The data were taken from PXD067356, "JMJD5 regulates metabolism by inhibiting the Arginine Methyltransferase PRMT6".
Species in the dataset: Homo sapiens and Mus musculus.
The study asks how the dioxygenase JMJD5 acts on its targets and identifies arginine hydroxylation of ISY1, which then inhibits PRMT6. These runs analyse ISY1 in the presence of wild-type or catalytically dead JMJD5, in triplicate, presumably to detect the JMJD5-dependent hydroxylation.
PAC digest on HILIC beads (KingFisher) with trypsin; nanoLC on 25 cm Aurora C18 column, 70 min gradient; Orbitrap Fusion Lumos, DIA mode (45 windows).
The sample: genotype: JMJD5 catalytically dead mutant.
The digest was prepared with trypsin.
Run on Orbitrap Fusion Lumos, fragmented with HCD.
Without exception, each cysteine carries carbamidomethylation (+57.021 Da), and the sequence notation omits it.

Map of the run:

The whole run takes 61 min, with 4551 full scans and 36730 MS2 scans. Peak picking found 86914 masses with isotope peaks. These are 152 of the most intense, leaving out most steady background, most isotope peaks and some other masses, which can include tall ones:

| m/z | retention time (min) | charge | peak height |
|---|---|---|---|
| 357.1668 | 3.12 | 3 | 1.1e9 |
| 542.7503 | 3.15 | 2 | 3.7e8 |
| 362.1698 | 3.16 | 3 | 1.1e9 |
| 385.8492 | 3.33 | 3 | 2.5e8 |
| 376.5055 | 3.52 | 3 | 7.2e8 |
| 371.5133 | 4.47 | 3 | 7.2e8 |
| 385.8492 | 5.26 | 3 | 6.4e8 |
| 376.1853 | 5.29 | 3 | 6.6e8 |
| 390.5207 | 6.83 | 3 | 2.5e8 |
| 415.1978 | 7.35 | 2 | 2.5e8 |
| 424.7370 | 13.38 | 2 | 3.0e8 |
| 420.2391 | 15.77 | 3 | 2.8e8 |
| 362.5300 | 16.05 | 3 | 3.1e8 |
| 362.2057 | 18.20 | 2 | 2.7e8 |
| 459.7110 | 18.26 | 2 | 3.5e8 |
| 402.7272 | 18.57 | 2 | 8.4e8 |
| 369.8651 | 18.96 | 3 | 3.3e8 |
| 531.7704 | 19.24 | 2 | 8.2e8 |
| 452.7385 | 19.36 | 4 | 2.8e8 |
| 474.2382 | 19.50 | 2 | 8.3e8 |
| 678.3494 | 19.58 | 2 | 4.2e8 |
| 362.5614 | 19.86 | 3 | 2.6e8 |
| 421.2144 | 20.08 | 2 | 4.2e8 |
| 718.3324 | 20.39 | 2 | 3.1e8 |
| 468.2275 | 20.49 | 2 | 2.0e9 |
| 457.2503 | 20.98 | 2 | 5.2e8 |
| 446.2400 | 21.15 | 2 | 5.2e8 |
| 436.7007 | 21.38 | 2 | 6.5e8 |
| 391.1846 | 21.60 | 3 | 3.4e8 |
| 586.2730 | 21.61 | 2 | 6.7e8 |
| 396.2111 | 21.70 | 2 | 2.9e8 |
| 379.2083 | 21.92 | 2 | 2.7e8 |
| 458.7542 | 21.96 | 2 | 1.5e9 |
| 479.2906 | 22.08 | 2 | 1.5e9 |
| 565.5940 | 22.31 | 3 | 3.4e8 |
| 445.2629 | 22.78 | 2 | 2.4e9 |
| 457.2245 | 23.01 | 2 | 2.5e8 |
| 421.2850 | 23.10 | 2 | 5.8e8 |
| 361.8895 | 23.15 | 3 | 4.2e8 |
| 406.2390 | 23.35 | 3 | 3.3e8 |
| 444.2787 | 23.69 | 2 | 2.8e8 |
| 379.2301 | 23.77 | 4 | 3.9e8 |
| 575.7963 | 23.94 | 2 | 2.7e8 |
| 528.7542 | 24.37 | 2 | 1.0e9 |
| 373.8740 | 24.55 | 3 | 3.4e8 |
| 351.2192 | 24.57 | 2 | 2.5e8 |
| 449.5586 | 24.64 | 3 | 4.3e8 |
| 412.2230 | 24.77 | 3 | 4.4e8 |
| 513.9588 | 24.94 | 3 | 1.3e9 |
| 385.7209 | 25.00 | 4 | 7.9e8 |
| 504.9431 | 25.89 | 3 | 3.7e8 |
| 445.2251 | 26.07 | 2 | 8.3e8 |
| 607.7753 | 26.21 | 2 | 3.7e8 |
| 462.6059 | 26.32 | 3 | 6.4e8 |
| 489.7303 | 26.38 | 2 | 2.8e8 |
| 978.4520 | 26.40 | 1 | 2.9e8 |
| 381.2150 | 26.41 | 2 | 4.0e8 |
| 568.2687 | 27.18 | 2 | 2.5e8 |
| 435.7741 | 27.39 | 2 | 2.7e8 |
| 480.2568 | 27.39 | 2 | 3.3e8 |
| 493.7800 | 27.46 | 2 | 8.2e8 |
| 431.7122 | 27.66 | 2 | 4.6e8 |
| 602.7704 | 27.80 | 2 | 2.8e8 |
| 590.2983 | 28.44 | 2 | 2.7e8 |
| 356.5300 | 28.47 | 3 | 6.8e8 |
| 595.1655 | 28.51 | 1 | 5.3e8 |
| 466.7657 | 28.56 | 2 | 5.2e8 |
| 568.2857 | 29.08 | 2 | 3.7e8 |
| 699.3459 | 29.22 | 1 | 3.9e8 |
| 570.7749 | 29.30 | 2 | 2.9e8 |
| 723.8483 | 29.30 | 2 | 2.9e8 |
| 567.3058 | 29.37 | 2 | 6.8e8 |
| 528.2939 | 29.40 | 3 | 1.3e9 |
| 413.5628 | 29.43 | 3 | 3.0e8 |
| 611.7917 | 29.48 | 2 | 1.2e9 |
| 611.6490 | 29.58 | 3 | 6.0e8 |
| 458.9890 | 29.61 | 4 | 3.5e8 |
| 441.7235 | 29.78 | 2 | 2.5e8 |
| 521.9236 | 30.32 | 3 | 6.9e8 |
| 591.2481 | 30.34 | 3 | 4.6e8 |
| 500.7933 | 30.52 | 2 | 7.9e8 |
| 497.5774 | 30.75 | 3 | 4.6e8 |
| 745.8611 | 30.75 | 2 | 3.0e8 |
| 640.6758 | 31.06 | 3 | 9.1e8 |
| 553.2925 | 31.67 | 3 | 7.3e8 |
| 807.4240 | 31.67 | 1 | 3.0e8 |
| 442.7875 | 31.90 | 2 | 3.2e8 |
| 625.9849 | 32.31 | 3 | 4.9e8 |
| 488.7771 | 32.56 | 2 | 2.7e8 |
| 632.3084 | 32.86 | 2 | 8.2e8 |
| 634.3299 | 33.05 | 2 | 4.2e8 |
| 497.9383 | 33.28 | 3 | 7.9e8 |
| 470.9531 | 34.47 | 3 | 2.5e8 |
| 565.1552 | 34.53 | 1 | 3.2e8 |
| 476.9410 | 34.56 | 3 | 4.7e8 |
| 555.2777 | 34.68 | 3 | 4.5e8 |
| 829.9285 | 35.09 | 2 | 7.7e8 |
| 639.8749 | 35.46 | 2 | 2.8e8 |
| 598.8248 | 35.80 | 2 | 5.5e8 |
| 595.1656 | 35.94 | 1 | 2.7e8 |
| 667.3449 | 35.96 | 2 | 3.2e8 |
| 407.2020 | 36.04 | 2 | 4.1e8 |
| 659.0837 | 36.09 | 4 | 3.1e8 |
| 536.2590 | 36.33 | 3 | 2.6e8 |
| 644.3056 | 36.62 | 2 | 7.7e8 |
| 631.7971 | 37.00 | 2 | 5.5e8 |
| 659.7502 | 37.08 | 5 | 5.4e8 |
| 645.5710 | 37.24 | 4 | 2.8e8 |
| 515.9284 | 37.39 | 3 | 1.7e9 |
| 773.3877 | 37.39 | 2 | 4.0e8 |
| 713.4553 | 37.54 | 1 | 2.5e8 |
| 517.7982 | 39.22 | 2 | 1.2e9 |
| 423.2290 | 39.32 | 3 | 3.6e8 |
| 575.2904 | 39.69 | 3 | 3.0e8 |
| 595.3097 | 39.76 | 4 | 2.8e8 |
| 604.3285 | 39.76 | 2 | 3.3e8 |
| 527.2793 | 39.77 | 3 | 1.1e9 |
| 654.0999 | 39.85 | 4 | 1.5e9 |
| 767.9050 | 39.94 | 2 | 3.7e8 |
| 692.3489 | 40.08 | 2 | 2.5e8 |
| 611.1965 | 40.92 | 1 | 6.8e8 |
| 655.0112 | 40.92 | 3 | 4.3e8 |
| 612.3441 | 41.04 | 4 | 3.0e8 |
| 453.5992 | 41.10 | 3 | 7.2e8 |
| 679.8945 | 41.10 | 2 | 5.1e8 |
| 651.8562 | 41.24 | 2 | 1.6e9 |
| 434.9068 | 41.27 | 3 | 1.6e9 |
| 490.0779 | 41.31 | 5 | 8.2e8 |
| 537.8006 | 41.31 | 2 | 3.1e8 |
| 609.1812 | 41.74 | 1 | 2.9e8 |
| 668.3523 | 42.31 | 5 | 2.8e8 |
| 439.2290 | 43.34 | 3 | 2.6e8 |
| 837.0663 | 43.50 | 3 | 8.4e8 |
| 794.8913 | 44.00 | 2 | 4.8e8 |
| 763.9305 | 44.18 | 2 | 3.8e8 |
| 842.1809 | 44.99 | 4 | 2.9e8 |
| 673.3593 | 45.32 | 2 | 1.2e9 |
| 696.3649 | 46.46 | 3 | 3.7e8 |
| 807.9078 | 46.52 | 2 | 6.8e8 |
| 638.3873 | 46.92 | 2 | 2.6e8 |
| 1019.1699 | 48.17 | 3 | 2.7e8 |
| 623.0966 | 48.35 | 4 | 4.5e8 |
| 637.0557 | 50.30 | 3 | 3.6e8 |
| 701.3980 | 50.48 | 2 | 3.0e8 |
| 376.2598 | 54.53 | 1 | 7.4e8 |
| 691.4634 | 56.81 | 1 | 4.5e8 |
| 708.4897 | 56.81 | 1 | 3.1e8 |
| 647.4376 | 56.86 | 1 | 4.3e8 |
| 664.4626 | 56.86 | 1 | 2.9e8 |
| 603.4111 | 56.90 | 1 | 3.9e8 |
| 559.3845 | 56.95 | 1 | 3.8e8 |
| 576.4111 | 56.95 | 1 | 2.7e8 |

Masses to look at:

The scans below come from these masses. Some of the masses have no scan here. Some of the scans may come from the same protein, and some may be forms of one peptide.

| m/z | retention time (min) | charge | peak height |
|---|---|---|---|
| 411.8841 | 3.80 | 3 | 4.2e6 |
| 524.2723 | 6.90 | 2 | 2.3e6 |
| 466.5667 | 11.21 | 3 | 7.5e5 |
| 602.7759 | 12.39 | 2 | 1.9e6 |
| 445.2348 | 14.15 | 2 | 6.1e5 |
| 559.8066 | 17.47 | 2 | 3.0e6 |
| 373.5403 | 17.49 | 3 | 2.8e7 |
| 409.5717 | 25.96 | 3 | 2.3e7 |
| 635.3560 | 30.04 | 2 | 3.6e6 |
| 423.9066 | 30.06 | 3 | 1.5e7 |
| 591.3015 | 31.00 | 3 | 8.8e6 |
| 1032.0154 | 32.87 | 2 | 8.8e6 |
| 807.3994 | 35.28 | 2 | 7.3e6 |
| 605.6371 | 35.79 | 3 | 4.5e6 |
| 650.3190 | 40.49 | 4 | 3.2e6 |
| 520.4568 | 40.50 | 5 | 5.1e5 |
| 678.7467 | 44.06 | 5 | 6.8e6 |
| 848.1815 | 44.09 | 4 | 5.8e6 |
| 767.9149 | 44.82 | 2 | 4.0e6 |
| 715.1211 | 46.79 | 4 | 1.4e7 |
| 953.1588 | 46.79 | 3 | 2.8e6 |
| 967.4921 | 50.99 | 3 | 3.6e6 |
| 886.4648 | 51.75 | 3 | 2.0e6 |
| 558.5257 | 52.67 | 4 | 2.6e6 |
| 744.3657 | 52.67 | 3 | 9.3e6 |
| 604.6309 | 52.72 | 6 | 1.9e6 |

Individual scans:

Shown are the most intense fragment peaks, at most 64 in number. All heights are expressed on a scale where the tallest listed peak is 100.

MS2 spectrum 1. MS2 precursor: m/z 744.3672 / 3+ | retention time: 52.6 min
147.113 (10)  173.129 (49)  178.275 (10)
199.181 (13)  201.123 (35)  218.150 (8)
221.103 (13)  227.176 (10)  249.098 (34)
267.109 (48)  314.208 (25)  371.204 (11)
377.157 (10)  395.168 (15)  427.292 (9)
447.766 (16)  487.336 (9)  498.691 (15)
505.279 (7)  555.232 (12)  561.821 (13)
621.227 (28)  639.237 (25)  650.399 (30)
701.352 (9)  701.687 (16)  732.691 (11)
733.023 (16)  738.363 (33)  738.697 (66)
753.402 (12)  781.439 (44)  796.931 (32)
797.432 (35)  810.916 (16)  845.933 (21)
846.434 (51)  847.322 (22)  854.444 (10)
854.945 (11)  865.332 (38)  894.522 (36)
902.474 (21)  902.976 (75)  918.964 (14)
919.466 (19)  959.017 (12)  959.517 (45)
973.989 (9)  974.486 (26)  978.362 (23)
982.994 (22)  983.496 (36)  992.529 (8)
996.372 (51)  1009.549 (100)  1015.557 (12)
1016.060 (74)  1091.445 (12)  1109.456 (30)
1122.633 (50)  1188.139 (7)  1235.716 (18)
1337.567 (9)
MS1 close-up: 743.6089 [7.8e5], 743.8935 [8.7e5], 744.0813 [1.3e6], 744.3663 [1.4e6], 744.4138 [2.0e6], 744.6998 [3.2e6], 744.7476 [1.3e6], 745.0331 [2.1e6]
Proposed peptides: {"EHQEDPEMLIDLMYRIAK": "99%"}
Interpreted peaks: 1009.549 [y8], 738.697 [precursor-NH3³⁺], 996.372 [b8], 1122.633 [y9], 267.109 [b2], 781.439 [y6], 865.332 [b7], 983.496 [y16²⁺+i], 894.522 [y7], 201.123 [y2-NH3], 797.432 [y13²⁺+i], 249.098 [b2-H2O], 738.363 [precursor-H2O³⁺], 796.931 [y13²⁺], 650.399 [y5], 1109.456 [b9], 621.227 [b5-H2O], 974.486 [y16-NH3²⁺], 639.237 [b5], 314.208 [y3-NH3], 978.362 [b8-H2O], 847.322 [b7-H2O], 982.994 [y16²⁺], 845.933 [y14-NH3²⁺], 919.466 [y15²⁺+i], 1235.716 [y10], 701.687 [y17³⁺+i], 447.766 [y7²⁺], 395.168 [b3], 498.691 [b8²⁺], 918.964 [y15²⁺], 561.821 [y9²⁺], 199.181 [int. LI-CO], 1091.445 [b9-H2O], 555.232 [b9²⁺], 854.945 [y14²⁺+i], 147.113 [y1], 377.157 [b3-H2O], 227.176 [int. LI], 854.444 [y14²⁺], 701.352 [y17³⁺], 1337.567 [b11], 487.336 [y4], 973.989 [y16-H2O²⁺], 218.150 [y2], 992.529 [y8-NH3], 505.279 [y8²⁺]

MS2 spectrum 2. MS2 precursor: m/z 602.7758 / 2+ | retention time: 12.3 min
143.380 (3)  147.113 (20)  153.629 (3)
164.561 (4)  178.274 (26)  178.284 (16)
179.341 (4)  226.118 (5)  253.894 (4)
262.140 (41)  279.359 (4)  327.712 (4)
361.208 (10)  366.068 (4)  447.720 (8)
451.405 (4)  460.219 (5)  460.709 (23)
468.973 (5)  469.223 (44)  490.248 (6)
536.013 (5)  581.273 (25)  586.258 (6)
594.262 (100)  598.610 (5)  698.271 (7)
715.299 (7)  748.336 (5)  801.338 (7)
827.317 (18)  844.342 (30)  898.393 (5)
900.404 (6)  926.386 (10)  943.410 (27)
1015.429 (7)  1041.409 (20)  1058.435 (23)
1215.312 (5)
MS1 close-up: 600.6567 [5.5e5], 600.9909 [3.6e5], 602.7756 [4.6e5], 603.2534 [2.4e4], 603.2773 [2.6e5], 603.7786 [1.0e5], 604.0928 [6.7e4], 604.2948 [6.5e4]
Proposed peptides: {"(+43.01)-RQEEEEVDK": "85%"}
Interpreted peaks: 594.262 [precursor-NH3²⁺], 262.140 [y2], 844.342 [b6], 943.410 [b7], 1058.435 [b8], 1041.409 [b8-NH3], 147.113 [y1], 827.317 [b6-NH3], 361.208 [y3], 926.386 [b7-NH3], 698.271 [b5-NH3], 715.299 [b5], 586.258 [b4], 490.248 [y4], 748.336 [y6]

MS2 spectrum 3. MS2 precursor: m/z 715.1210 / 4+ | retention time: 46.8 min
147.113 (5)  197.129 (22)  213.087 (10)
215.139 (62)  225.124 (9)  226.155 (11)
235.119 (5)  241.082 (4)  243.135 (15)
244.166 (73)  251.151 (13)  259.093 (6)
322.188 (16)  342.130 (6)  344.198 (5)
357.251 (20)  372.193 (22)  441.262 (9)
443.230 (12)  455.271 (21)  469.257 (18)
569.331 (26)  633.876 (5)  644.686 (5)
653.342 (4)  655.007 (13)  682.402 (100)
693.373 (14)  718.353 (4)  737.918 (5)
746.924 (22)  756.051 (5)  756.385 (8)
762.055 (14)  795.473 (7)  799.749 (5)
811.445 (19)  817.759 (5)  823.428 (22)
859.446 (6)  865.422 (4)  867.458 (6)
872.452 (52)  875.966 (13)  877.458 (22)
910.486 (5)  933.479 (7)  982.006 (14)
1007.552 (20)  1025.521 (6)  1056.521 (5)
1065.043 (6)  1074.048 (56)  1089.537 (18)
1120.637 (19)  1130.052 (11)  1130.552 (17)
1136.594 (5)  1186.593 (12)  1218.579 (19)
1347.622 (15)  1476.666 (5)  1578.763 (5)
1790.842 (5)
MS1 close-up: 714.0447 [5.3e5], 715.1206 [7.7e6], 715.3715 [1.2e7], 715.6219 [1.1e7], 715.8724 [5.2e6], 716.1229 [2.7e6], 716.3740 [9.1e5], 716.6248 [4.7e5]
Proposed peptides: {"ELFALHPSPDEEEPIERLSVPDIPK": "99%"}
Interpreted peaks: 682.402 [y12²⁺], 244.166 [y2], 215.139 [a2], 1074.048 [y19²⁺], 872.452 [y23³⁺], 569.331 [y5], 823.428 [y22³⁺], 877.458 [b8-H2O], 197.129 [int. VP], 746.924 [y13²⁺], 372.193 [b3-H2O], 455.271 [y12³⁺], 357.251 [y3], 811.445 [y14²⁺], 1218.579 [b11-H2O], 1089.537 [b10-H2O], 469.257 [int. FALH], 322.188 [int. ALH], 243.135 [b2], 1347.622 [b12-H2O], 693.373 [b6-H2O], 982.006 [y17²⁺], 762.055 [y20³⁺], 875.966 [y15²⁺], 655.007 [y17³⁺], 251.151 [int. LH], 443.230 [b4-H2O], 226.155 [y2-H2O], 213.087 [int. PD], 225.124 [b2-H2O], 933.479 [y16²⁺], 867.458 [y15-NH3²⁺], 342.130 [int. PDE], 259.093 [int. EE], 1025.521 [y18²⁺], 1065.043 [y19-H2O²⁺], 1476.666 [b13-H2O], 737.918 [y13-H2O²⁺], 633.876 [y11²⁺], 799.749 [y21³⁺], 235.119 [int. HP], 147.113 [y1], 241.082 [int. EE-H2O]

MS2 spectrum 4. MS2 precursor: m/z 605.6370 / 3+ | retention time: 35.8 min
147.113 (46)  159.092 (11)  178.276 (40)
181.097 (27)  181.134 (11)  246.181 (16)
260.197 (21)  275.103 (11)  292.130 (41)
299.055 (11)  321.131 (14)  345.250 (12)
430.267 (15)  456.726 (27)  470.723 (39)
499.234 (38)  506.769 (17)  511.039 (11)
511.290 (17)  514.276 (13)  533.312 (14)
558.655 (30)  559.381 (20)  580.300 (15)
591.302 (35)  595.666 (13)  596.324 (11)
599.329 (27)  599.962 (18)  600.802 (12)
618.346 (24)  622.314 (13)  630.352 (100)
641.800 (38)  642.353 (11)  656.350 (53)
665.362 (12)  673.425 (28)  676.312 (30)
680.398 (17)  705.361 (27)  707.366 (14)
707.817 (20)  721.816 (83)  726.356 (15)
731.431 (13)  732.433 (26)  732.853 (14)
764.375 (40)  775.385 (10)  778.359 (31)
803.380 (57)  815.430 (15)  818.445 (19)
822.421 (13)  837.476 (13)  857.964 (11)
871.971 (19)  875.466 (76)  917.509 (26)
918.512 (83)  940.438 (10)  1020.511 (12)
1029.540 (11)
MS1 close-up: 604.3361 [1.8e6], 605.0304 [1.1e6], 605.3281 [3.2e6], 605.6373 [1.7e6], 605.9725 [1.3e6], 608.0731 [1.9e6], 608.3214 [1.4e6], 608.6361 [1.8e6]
Proposed peptides: {"(+43.01)-GAAQREFHGLGDCIIK": "80%"}
Interpreted peaks: 721.816 [b13²⁺], 875.466 [y8], 803.380 [b7], 147.113 [y1], 470.723 [b8²⁺], 499.234 [b9²⁺], 641.800 [b12²⁺], 778.359 [b14²⁺], 705.361 [y6], 260.197 [y2], 818.445 [y7], 599.962 [precursor-NH3³⁺], 506.769 [y9²⁺], 580.300 [y10²⁺], 533.312 [y4], 822.421 [y14²⁺], 940.438 [b8], 775.385 [a7]

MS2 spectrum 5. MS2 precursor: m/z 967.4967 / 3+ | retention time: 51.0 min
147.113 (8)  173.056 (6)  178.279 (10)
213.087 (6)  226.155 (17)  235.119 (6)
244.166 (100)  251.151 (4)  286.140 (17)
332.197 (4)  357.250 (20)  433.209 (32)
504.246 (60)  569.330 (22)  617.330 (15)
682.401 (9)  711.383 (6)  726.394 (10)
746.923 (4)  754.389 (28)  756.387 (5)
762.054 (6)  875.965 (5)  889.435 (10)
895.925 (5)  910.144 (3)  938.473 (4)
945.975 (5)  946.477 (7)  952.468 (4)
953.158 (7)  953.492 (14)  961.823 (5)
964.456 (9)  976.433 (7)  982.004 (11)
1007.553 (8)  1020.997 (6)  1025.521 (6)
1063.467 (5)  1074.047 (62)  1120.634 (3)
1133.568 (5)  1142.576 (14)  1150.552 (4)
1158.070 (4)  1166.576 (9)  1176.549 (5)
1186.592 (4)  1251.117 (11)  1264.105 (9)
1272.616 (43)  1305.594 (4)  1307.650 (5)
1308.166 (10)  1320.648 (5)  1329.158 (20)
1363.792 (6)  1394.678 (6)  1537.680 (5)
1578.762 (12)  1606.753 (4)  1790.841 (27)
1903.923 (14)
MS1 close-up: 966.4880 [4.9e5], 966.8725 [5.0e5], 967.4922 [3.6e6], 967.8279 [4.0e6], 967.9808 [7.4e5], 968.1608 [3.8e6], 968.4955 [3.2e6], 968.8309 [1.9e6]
Relative to scan 3, the neutral mass is about 43.01 Da heavier. Recurring here: that scan's y3, y5, y12²⁺, y13²⁺, y15²⁺, y17²⁺, y18²⁺ and y19²⁺. Shifted by that mass: scan 3's b2 to 286.140.
Proposed peptides: {"(+43.01)-ELFALHPSPDEEEPIERLSVPDIPK": "90%"}
Interpreted peaks: 244.166 [y2], 1074.047 [y19²⁺], 504.246 [b4], 1272.616 [b22²⁺], 433.209 [b3], 754.389 [b6], 569.330 [y5], 357.250 [y3], 1329.158 [b23²⁺], 226.155 [y2-H2O], 286.140 [b2], 617.330 [b5], 1142.576 [y20²⁺], 982.004 [y17²⁺], 726.394 [a6], 1308.166 [y23²⁺], 1264.105 [b22-NH3²⁺], 1166.576 [b20²⁺], 682.401 [y12²⁺], 147.113 [y1], 213.087 [int. PD], 1363.792 [y12], 1025.521 [y18²⁺], 235.119 [int. HP], 173.056 [b1], 961.823 [precursor-NH3³⁺], 1537.680 [b13], 1320.648 [b23-NH3²⁺], 1133.568 [y20-H2O²⁺], 875.965 [y15²⁺], 938.473 [b8], 1150.552 [b10], 1158.070 [b20-NH3²⁺], 746.923 [y13²⁺], 251.151 [int. LH], 332.197 [int. LFA], 910.144 [y24³⁺]

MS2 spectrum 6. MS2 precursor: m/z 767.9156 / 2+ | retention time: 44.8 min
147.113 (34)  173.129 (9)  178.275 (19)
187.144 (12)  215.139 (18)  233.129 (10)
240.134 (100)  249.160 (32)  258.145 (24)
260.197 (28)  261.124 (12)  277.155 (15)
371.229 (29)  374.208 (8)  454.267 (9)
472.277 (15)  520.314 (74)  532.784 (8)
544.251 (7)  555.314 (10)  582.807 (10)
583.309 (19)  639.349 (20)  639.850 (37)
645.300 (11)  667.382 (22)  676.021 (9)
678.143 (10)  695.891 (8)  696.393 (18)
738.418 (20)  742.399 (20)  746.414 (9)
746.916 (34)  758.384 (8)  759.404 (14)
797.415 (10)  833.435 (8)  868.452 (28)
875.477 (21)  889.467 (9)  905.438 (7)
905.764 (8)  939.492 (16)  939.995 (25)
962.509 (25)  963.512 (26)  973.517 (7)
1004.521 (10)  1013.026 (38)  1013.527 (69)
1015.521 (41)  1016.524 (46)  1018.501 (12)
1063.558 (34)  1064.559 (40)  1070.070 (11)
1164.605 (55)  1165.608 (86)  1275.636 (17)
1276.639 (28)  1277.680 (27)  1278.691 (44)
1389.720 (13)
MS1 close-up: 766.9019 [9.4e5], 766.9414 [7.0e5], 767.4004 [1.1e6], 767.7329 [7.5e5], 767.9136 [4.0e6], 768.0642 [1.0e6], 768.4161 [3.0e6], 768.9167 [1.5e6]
Proposed peptides: {"(+43.01)-TILTTSHAFPYIK": "85%"}
Interpreted peaks: 240.134 [b2-H2O], 520.314 [y4], 1164.605 [y10], 1016.524 [b9+i], 1015.521 [b9], 1064.559 [y9+i], 1063.558 [y9], 147.113 [y1], 249.160 [int. YI-CO], 371.229 [b3], 260.197 [y2], 868.452 [b8], 1277.680 [y11], 963.512 [y8+i], 962.509 [y8], 258.145 [b2], 667.382 [y5], 875.477 [y7], 738.418 [y6], 639.349 [y11²⁺], 215.139 [int. LT], 1275.636 [b11], 472.277 [b4], 277.155 [int. YI], 759.404 [precursor-NH3²⁺], 187.144 [int. LT-CO], 261.124 [int. PY], 797.415 [b7], 233.129 [int. PY-CO], 555.314 [b5-H2O], 582.807 [y10²⁺], 454.267 [b4-H2O], 695.891 [y12²⁺], 374.208 [int. PYI]

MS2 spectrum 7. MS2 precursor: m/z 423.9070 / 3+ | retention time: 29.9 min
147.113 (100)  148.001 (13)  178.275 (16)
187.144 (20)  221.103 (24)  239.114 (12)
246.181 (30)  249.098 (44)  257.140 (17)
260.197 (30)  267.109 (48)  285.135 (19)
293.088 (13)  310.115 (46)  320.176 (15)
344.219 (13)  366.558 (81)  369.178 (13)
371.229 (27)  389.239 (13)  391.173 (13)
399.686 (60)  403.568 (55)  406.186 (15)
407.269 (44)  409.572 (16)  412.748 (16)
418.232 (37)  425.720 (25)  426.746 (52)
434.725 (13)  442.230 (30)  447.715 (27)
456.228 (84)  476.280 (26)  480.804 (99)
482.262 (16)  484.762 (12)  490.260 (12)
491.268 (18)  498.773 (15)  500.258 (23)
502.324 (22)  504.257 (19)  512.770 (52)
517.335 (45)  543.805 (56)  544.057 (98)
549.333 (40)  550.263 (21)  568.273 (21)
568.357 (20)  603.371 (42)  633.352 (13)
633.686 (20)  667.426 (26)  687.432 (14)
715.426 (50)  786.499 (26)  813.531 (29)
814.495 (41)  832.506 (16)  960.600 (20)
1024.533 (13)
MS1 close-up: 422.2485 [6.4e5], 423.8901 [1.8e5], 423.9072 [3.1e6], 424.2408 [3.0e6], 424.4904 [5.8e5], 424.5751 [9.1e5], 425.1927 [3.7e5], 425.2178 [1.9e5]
Proposed peptides: {"(+43.01)-EHFGQRLLVK": "85%"}
Interpreted peaks: 147.113 [y1], 480.804 [y8²⁺], 456.228 [b7²⁺], 366.558 [y9³⁺], 399.686 [b6²⁺], 512.770 [b8²⁺], 310.115 [b2], 407.269 [y7²⁺], 549.333 [y9²⁺], 418.232 [precursor-NH3³⁺], 246.181 [y2], 813.531 [y7], 447.715 [b7-NH3²⁺], 960.600 [y8], 504.257 [b8-NH3²⁺], 1024.533 [b8], 391.173 [b6-NH3²⁺]

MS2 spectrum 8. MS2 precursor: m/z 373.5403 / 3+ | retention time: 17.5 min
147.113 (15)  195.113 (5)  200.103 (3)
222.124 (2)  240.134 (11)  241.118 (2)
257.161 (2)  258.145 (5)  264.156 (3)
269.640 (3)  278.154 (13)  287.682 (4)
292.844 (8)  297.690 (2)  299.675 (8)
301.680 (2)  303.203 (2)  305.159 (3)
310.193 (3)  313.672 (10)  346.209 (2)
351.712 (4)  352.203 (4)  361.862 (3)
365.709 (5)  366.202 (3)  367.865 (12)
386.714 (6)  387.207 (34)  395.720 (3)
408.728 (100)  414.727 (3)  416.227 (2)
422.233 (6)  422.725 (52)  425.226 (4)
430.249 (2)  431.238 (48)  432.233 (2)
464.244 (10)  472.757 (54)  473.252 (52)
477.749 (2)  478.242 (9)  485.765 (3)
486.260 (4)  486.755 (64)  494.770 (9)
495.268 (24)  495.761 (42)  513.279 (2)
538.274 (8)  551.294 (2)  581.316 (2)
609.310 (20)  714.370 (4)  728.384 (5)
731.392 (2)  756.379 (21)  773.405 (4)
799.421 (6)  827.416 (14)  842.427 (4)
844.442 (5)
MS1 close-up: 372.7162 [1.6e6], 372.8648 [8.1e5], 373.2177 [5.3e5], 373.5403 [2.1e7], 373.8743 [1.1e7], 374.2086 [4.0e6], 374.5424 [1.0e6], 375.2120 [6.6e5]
Proposed peptides: {"(+42.01)-AERRAFAQK": "99%"}
Interpreted peaks: 486.755 [b8²⁺], 422.725 [b7²⁺], 387.207 [b6²⁺], 756.379 [b6-NH3], 609.310 [b5-NH3], 147.113 [y1], 827.416 [b7-NH3], 278.154 [b4²⁺], 367.865 [precursor-NH3³⁺], 313.672 [b5²⁺], 478.242 [b8-NH3²⁺], 494.770 [y8-NH3²⁺], 538.274 [b4-NH3], 292.844 [y7³⁺], 844.442 [b7], 258.145 [y2-NH3], 773.405 [b6], 200.103 [b3²⁺], 305.159 [b5-NH3²⁺], 269.640 [b4-NH3²⁺], 477.749 [b8-H2O²⁺], 430.249 [y7-NH3²⁺], 346.209 [y3], 257.161 [y2-H2O]

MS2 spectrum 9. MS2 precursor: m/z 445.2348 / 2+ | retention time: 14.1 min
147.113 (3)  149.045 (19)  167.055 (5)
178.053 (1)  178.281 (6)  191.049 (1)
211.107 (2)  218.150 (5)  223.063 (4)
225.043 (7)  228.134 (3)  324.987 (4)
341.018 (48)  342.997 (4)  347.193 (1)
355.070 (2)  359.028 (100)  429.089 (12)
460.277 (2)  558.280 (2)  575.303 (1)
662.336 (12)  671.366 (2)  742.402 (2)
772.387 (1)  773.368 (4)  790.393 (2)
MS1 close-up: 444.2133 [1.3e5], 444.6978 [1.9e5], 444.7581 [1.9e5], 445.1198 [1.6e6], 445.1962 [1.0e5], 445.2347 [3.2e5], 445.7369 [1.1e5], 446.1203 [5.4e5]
Proposed peptides: {"VQSDLEAK": "99%"}
Interpreted peaks: 662.336 [y6], 218.150 [y2], 773.368 [y7-NH3], 147.113 [y1], 228.134 [b2], 460.277 [y4], 790.393 [y7], 558.280 [y5-NH3], 211.107 [b2-NH3], 347.193 [y3], 575.303 [y5], 772.387 [y7-H2O]

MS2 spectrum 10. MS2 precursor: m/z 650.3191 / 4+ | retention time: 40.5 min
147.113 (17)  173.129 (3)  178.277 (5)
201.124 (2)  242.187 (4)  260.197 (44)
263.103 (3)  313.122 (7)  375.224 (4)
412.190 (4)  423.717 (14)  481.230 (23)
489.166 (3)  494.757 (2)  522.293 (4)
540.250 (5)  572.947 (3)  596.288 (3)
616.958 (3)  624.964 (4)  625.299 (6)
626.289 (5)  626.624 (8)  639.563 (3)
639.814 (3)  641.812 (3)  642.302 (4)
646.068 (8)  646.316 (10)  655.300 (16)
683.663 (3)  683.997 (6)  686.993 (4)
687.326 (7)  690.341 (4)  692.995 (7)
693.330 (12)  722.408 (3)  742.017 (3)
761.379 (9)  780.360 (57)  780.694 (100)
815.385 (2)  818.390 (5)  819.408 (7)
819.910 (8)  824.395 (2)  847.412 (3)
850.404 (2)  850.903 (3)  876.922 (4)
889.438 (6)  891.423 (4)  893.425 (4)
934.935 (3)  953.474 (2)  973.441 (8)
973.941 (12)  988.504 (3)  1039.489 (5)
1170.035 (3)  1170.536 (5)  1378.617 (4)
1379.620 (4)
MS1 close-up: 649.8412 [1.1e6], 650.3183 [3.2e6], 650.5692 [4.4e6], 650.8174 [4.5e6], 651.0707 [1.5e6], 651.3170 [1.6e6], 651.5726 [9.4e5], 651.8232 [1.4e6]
Proposed peptides: {"RRSMSIDDTPRGSWACSIFDLK": "99%"}
Interpreted peaks: 780.694 [b20³⁺+i], 780.360 [b20³⁺], 260.197 [y2], 481.230 [b8²⁺], 147.113 [y1], 655.300 [b17³⁺], 423.717 [b7²⁺], 973.941 [b17-NH3²⁺], 693.330 [b18³⁺+i], 646.316 [precursor-NH3⁴⁺+i], 626.624 [b16³⁺+i], 646.068 [precursor-NH3⁴⁺], 973.441 [b17-H2O²⁺], 819.910 [y14²⁺+i], 692.995 [b18³⁺], 819.408 [y14²⁺], 1170.536 [b20²⁺+i], 626.289 [b16³⁺], 375.224 [y3], 522.293 [y4], 642.302 [y11²⁺], 876.922 [y15²⁺], 242.187 [y2-H2O], 1170.035 [b20²⁺], 263.103 [int. FD], 572.947 [b15³⁺], 742.017 [b19³⁺], 850.903 [b15-NH3²⁺+i], 173.129 [int. SI-CO], 722.408 [y6], 850.404 [b15-NH3²⁺], 201.124 [int. SI], 953.474 [y8]

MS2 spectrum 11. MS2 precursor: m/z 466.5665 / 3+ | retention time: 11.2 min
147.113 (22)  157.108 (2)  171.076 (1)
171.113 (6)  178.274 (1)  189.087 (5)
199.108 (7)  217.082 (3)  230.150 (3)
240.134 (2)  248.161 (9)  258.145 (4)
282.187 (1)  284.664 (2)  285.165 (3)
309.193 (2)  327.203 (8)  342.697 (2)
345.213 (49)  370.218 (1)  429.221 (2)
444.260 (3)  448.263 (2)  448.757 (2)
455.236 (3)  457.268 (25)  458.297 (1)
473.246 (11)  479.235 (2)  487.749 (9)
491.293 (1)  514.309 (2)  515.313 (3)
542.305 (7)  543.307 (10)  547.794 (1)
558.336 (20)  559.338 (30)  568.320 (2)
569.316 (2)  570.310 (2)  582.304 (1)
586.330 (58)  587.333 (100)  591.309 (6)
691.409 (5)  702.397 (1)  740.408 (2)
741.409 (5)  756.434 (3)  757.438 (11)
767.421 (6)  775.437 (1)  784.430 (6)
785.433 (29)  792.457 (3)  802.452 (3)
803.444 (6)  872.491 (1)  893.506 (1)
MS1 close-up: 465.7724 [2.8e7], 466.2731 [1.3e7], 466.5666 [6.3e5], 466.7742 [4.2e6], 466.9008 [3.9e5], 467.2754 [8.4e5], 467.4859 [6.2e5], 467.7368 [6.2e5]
Proposed peptides: {"SESSNTTSLTRSK": "90%"}
Interpreted peaks: 147.113 [y1], 591.309 [y11²⁺], 189.087 [a2], 691.409 [y6], 792.457 [y7], 217.082 [b2], 491.293 [y4], 547.794 [y10²⁺], 775.437 [y7-NH3], 893.506 [y8], 582.304 [y11-H2O²⁺]

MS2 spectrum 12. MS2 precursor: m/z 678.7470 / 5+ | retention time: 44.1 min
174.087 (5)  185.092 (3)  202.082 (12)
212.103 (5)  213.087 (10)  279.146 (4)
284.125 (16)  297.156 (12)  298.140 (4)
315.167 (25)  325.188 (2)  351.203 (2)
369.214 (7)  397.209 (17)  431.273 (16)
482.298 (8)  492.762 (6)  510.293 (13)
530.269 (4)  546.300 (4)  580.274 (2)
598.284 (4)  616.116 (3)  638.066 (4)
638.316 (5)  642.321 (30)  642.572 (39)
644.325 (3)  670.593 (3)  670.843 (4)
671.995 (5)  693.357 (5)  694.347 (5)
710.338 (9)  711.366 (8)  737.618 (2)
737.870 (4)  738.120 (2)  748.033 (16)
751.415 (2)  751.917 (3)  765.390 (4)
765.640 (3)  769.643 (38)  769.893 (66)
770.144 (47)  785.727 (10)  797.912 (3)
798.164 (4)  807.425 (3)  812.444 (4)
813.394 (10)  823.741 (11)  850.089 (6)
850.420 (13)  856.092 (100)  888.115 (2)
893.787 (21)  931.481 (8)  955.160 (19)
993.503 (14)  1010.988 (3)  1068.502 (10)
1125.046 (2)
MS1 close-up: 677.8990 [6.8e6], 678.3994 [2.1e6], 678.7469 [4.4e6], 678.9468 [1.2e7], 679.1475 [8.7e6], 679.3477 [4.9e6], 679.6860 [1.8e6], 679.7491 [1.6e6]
Proposed peptides: {"NSLPDALLPNLLDRTPNEEIDRQNDDQRK": "99%"}
Interpreted peaks: 856.092 [y21³⁺], 315.167 [b3], 893.787 [y22³⁺], 955.160 [y24³⁺], 397.209 [int. LPDA], 284.125 [int. PDA], 748.033 [y18³⁺], 431.273 [y3], 993.503 [y25³⁺], 510.293 [int. PDALL], 202.082 [b2], 297.156 [b3-H2O], 823.741 [y20³⁺], 785.727 [y19³⁺], 213.087 [int. PD], 710.338 [y17³⁺], 711.366 [b7], 931.481 [y23³⁺], 693.357 [b7-H2O], 174.087 [a2], 212.103 [int. PN], 671.995 [y16³⁺], 694.347 [b7-NH3], 598.284 [b6], 298.140 [b3-NH3], 530.269 [y8²⁺], 546.300 [y4], 185.092 [int. PD-CO], 644.325 [y10²⁺], 807.425 [b8-NH3], 580.274 [b6-H2O], 325.188 [int. LPN]

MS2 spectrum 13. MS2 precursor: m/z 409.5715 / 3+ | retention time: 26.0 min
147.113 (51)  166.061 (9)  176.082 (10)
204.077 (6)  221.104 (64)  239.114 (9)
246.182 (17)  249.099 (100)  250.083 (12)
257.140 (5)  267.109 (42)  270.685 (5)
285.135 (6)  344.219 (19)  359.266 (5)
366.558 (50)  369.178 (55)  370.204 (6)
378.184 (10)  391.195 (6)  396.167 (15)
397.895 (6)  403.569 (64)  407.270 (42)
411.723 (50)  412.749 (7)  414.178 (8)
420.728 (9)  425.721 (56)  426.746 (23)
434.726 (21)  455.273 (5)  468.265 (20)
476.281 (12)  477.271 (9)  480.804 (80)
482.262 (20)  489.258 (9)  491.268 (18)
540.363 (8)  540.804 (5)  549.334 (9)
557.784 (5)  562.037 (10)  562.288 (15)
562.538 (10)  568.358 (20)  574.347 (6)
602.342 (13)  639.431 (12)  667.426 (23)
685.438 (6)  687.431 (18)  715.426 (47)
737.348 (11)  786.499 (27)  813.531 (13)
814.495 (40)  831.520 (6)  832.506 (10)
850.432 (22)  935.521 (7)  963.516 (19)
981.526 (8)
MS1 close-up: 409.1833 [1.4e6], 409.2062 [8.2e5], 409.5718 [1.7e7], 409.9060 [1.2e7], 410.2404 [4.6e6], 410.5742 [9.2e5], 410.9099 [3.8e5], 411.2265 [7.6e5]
Against scan 7, the neutral mass is about 43.01 Da lighter. The peaks in common include scan 7's y1, y2, y7, y7²⁺, y8²⁺, y9²⁺ and y9³⁺. Moved by the same mass, divided by the ion's charge: that scan's b2 to 267.109, b6²⁺ to 378.184, b7²⁺ to 434.726, b8 to 981.526, b8²⁺ to 491.268.
Proposed peptides: {"EHFGQRLLVK": "75%", "EHFGQRILVK": "25%"}
Mass alone cannot separate the I and L versions.
Interpreted peaks (first sequence): 249.099 [b2-H2O], 480.804 [y8²⁺], 403.569 [precursor-H2O³⁺], 425.721 [b7-H2O²⁺], 369.178 [b6-H2O²⁺], 147.113 [y1], 366.558 [y9³⁺], 407.270 [y7²⁺], 267.109 [b2], 850.432 [b7-H2O], 434.726 [b7²⁺], 482.262 [b8-H2O²⁺], 963.516 [b8-H2O], 491.268 [b8²⁺], 246.182 [y2], 396.167 [b3-H2O], 813.531 [y7], 737.348 [b6-H2O], 378.184 [b6²⁺], 489.258 [int. FGQR], 239.114 [a2], 549.334 [y9²⁺], 414.178 [b3], 981.526 [b8], 285.135 [int. HF], 540.804 [b9²⁺], 257.140 [int. HF-CO], 455.273 [int. GQRL], 359.266 [y3]

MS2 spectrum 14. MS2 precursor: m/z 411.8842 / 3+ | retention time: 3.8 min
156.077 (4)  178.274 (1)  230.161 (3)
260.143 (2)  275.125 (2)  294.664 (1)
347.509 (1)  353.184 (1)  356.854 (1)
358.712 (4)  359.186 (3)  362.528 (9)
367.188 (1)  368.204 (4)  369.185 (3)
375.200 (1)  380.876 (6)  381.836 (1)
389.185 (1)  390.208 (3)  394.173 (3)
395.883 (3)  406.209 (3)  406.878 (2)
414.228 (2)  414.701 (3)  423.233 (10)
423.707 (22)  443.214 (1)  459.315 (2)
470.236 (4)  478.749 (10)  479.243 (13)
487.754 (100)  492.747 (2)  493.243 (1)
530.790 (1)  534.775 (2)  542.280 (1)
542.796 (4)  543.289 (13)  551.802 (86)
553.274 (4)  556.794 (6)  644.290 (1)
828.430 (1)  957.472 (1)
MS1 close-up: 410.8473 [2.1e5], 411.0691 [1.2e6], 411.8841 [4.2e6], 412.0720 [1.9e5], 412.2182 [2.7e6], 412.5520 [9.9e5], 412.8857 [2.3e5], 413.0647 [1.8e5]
Proposed peptides: {"MKEEQERRK": "99%"}
Interpreted peaks: 487.754 [y7²⁺], 551.802 [y8²⁺], 479.243 [y7-NH3²⁺], 543.289 [y8-NH3²⁺], 423.233 [y6²⁺], 478.749 [y7-H2O²⁺], 358.712 [y5²⁺], 542.796 [y8-H2O²⁺], 368.204 [y8³⁺], 230.161 [y3²⁺], 406.209 [precursor-NH3³⁺], 459.315 [y3], 260.143 [b2], 414.228 [y6-H2O²⁺], 957.472 [y7-NH3], 828.430 [y6-NH3], 389.185 [b3]

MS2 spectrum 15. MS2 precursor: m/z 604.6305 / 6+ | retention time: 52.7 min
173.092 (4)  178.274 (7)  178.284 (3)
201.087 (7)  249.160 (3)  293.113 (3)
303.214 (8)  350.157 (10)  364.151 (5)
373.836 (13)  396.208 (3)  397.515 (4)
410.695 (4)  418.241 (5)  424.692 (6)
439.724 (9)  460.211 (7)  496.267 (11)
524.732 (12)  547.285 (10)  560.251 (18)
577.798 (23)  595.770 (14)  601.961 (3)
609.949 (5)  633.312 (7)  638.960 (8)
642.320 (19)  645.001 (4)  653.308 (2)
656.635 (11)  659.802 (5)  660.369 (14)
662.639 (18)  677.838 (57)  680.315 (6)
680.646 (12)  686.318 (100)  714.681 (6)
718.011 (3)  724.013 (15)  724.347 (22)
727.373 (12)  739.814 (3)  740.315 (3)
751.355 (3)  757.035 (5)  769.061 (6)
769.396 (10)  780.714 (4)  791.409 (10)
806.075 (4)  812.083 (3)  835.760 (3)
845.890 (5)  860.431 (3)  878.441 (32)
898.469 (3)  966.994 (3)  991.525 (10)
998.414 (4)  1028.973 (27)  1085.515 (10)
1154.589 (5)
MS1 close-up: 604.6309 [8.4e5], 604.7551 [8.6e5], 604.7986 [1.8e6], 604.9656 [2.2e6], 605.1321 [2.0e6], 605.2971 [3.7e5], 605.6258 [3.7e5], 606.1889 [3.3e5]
Proposed peptides: {"HSERSNHAEAAQCLVHSAALVAEYLSMLEDRK": "99%"}
Interpreted peaks: 686.318 [b19³⁺], 677.838 [y11²⁺], 878.441 [y7], 1028.973 [b19²⁺], 577.798 [y9²⁺], 724.347 [b20³⁺+i], 642.320 [y10²⁺], 662.639 [b18³⁺], 560.251 [b10²⁺], 724.013 [b20³⁺], 660.369 [y5], 595.770 [b11²⁺], 373.836 [b10³⁺], 727.373 [y12²⁺], 524.732 [b9²⁺], 496.267 [y8²⁺], 791.409 [y6], 547.285 [y4], 769.396 [y20³⁺+i], 991.525 [y8], 1085.515 [b20²⁺], 350.157 [b9³⁺], 439.724 [y7²⁺], 638.960 [b17³⁺], 303.214 [y2], 201.087 [int. AE], 460.211 [b8²⁺], 633.312 [y10-H2O²⁺], 769.061 [y20³⁺], 424.692 [b7²⁺], 757.035 [b21³⁺], 609.949 [b16³⁺], 1154.589 [y9], 659.802 [b12²⁺], 364.151 [int. AEY], 845.890 [b15²⁺], 418.241 [y3], 645.001 [y17³⁺], 397.515 [b11³⁺], 173.092 [int. AE-CO], 780.714 [b22³⁺], 898.469 [y16²⁺], 740.315 [b13²⁺+i], 739.814 [b13²⁺], 966.994 [y17²⁺], 293.113 [int. EY], 396.208 [y6²⁺], 860.431 [y7-H2O]

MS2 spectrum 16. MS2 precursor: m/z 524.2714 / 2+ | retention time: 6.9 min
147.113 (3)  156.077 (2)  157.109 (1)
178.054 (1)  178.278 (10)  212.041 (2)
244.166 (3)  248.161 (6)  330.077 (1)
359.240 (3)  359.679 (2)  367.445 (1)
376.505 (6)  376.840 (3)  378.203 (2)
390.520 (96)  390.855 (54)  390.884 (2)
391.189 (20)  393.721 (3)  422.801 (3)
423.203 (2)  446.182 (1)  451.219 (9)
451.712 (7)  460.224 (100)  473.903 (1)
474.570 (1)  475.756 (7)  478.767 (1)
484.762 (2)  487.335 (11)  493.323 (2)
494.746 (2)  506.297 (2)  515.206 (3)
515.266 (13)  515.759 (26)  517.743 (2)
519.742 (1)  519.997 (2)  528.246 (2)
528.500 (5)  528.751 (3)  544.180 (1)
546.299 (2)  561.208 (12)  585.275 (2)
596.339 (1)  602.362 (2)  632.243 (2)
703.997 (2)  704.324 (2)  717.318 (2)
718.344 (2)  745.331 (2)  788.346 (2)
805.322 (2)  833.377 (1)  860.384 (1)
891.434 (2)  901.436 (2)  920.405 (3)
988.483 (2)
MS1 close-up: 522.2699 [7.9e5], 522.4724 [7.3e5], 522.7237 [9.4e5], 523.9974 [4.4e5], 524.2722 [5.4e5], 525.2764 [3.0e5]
Proposed peptides: {"RCEDALRK": "99%"}
Interpreted peaks: 515.759 [precursor-NH3²⁺], 515.266 [precursor-H2O²⁺], 561.208 [b4], 487.335 [y4], 451.219 [b7²⁺], 147.113 [y1], 602.362 [y5], 891.434 [y7], 901.436 [b7], 745.331 [b6], 632.243 [b5], 446.182 [b3], 544.180 [b4-NH3]

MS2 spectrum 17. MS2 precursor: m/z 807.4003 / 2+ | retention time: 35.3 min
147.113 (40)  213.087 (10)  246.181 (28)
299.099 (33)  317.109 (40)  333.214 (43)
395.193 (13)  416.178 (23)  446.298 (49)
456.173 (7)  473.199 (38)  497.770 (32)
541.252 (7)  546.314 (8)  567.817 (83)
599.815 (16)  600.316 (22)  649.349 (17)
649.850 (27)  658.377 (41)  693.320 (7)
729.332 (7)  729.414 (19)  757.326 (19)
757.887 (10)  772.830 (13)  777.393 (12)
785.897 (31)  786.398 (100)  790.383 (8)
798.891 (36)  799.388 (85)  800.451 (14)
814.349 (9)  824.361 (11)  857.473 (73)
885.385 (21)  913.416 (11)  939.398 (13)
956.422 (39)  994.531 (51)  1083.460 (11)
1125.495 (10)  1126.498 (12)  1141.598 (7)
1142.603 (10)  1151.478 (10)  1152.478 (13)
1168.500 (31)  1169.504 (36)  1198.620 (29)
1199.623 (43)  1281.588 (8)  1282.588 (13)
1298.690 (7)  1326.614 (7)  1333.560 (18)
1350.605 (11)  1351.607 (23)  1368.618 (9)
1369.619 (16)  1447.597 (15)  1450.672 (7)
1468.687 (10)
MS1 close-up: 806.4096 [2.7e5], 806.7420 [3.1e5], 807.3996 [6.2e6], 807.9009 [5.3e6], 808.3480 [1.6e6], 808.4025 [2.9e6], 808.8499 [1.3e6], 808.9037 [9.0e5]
Proposed peptides: unknown

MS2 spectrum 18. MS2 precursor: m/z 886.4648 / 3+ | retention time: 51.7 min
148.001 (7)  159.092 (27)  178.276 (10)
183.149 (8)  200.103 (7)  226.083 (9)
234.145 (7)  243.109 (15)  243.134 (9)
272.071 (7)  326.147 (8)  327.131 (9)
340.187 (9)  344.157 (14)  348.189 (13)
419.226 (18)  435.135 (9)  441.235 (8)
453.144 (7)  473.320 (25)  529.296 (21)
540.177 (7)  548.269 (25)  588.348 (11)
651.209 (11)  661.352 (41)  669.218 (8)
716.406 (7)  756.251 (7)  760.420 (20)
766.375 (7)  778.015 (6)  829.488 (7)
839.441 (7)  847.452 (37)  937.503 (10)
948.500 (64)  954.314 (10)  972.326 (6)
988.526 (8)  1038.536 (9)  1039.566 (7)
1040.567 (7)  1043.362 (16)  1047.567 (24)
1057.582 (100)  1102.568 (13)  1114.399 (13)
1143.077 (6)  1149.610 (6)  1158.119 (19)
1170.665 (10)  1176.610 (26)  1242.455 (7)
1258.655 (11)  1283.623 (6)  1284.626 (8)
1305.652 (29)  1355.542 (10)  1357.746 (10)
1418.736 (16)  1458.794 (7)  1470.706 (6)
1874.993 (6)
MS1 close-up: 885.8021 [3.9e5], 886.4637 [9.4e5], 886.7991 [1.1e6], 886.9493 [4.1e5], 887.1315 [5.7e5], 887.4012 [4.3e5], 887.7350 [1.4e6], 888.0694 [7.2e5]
Proposed peptides: {"QNTPLETPVGYTWIPMLQN(+0.98)GRLK": "90%"}
Interpreted peaks: 1057.582 [y9], 159.092 [imm(W)], 473.320 [y4], 529.296 [y9²⁺], 243.109 [b2], 344.157 [b3], 588.348 [y5], 1170.665 [y10], 937.503 [y16²⁺], 327.131 [b3-NH3], 226.083 [b2-NH3], 340.187 [int. PLE], 441.235 [int. TPLE], 326.147 [b3-H2O], 1284.626 [b12-H2O+i], 716.406 [y6], 766.375 [b7-H2O], 839.441 [y14²⁺], 829.488 [y7], 1283.623 [b12-H2O]

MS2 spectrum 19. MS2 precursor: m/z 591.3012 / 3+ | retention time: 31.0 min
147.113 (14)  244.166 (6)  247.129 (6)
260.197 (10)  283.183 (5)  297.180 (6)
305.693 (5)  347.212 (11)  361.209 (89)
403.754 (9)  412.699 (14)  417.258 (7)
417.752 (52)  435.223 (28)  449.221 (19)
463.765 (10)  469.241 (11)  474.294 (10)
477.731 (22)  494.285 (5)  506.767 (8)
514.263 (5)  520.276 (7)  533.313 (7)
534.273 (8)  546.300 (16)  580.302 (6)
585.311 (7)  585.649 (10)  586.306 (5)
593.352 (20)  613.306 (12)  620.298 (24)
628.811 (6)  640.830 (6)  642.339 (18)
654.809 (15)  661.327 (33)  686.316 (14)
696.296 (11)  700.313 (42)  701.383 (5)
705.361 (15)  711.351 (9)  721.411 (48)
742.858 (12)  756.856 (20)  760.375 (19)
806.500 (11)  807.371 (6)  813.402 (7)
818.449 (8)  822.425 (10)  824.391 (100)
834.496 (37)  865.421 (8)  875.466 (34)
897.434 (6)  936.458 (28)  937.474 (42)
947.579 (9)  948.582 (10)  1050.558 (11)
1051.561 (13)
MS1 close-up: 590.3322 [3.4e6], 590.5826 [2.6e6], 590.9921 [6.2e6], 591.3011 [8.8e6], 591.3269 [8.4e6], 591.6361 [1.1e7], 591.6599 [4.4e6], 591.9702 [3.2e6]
Proposed peptides: {"GAAQREFHGLGDCIIK": "99%"}
Interpreted peaks: 700.313 [b13²⁺], 875.466 [y8], 620.298 [b12²⁺], 477.731 [b9²⁺], 756.856 [b14²⁺], 449.221 [b8²⁺], 760.375 [b7], 705.361 [y6], 147.113 [y1], 613.306 [b6], 260.197 [y2], 822.425 [y14²⁺], 506.767 [y9²⁺], 818.449 [y7], 534.273 [b10²⁺], 813.402 [b15²⁺], 585.311 [a6], 533.313 [y4], 897.434 [b8], 580.302 [y10²⁺]

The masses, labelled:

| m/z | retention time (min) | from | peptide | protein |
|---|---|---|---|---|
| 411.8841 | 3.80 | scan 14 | MKEEQERRK | GPS2 |
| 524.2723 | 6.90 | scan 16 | RCEDALRK | DOCK7 |
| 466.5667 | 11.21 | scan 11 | SESSNTTSLTRSK | KIAA0586 |
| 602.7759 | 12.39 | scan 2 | (+43.01)-RQEEEEVDK | GPS2 |
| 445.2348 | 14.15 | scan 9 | VQSDLEAK | KIAA0586 (or a close relative) |
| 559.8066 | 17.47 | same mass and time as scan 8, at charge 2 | (+42.01)-AERRAFAQK | DOCK7 |
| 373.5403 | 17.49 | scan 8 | (+42.01)-AERRAFAQK | DOCK7 |
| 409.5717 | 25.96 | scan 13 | EHFGQRLLVK (I or L uncertain) | DOCK7 (or a close relative) |
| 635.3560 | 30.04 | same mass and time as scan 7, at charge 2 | (+43.01)-EHFGQRLLVK | DOCK7 (or a close relative) |
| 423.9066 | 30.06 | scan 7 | (+43.01)-EHFGQRLLVK | DOCK7 (or a close relative) |
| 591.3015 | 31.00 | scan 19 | GAAQREFHGLGDCIIK | SLC25A4 |
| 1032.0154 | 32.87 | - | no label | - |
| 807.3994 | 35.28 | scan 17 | no label | - |
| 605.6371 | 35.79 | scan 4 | (+43.01)-GAAQREFHGLGDCIIK (uncertain) | SLC25A4, if the peptide is right |
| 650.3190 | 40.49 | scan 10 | RRSMSIDDTPRGSWACSIFDLK | DOCK7 |
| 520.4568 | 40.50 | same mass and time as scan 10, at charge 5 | RRSMSIDDTPRGSWACSIFDLK | DOCK7 |
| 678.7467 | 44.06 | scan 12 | NSLPDALLPNLLDRTPNEEIDRQNDDQRK | DOCK7 |
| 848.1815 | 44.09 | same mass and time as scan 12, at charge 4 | NSLPDALLPNLLDRTPNEEIDRQNDDQRK | DOCK7 |
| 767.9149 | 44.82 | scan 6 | (+43.01)-TILTTSHAFPYIK | DOCK7 |
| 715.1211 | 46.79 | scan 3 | ELFALHPSPDEEEPIERLSVPDIPK | DOCK7 |
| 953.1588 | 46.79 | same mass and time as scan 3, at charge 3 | ELFALHPSPDEEEPIERLSVPDIPK | DOCK7 |
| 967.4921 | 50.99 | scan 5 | (+43.01)-ELFALHPSPDEEEPIERLSVPDIPK | DOCK7 |
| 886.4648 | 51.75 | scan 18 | QNTPLETPVGYTWIPMLQN(+0.98)GRLK | DOCK7 |
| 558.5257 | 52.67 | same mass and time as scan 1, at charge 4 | EHQEDPEMLIDLMYRIAK | DOCK7 |
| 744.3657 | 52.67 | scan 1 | EHQEDPEMLIDLMYRIAK | DOCK7 |
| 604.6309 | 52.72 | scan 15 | HSERSNHAEAAQCLVHSAALVAEYLSMLEDRK | DOCK7 |

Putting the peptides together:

- Scans 1, 3, 5, 6, 7, 8, 10, 12, 13, 15, 16 and 18: 10 peptides of Dedicator of cytokinesis protein 7 (DOCK7, Q96N67). These scans cover residues 2-10, 178-228, 234-268, 659-681, 1661-1678, 1698-1729, 1965-1977 and 2071-2078 of its 2140 residues. 1 of the peptides could also come from a close relative.
- Scans 2 and 14: 2 peptides of G protein pathway suppressor 2 (GPS2, Q13227). These scans cover residues 30-38 and 44-52 of its 327 residues.
- Scans 9 and 11: 2 peptides of Protein TALPID3 (KIAA0586, Q9BVV6). These scans cover residues 181-188 and 381-393 of its 1533 residues. 1 of the peptides could also come from a close relative.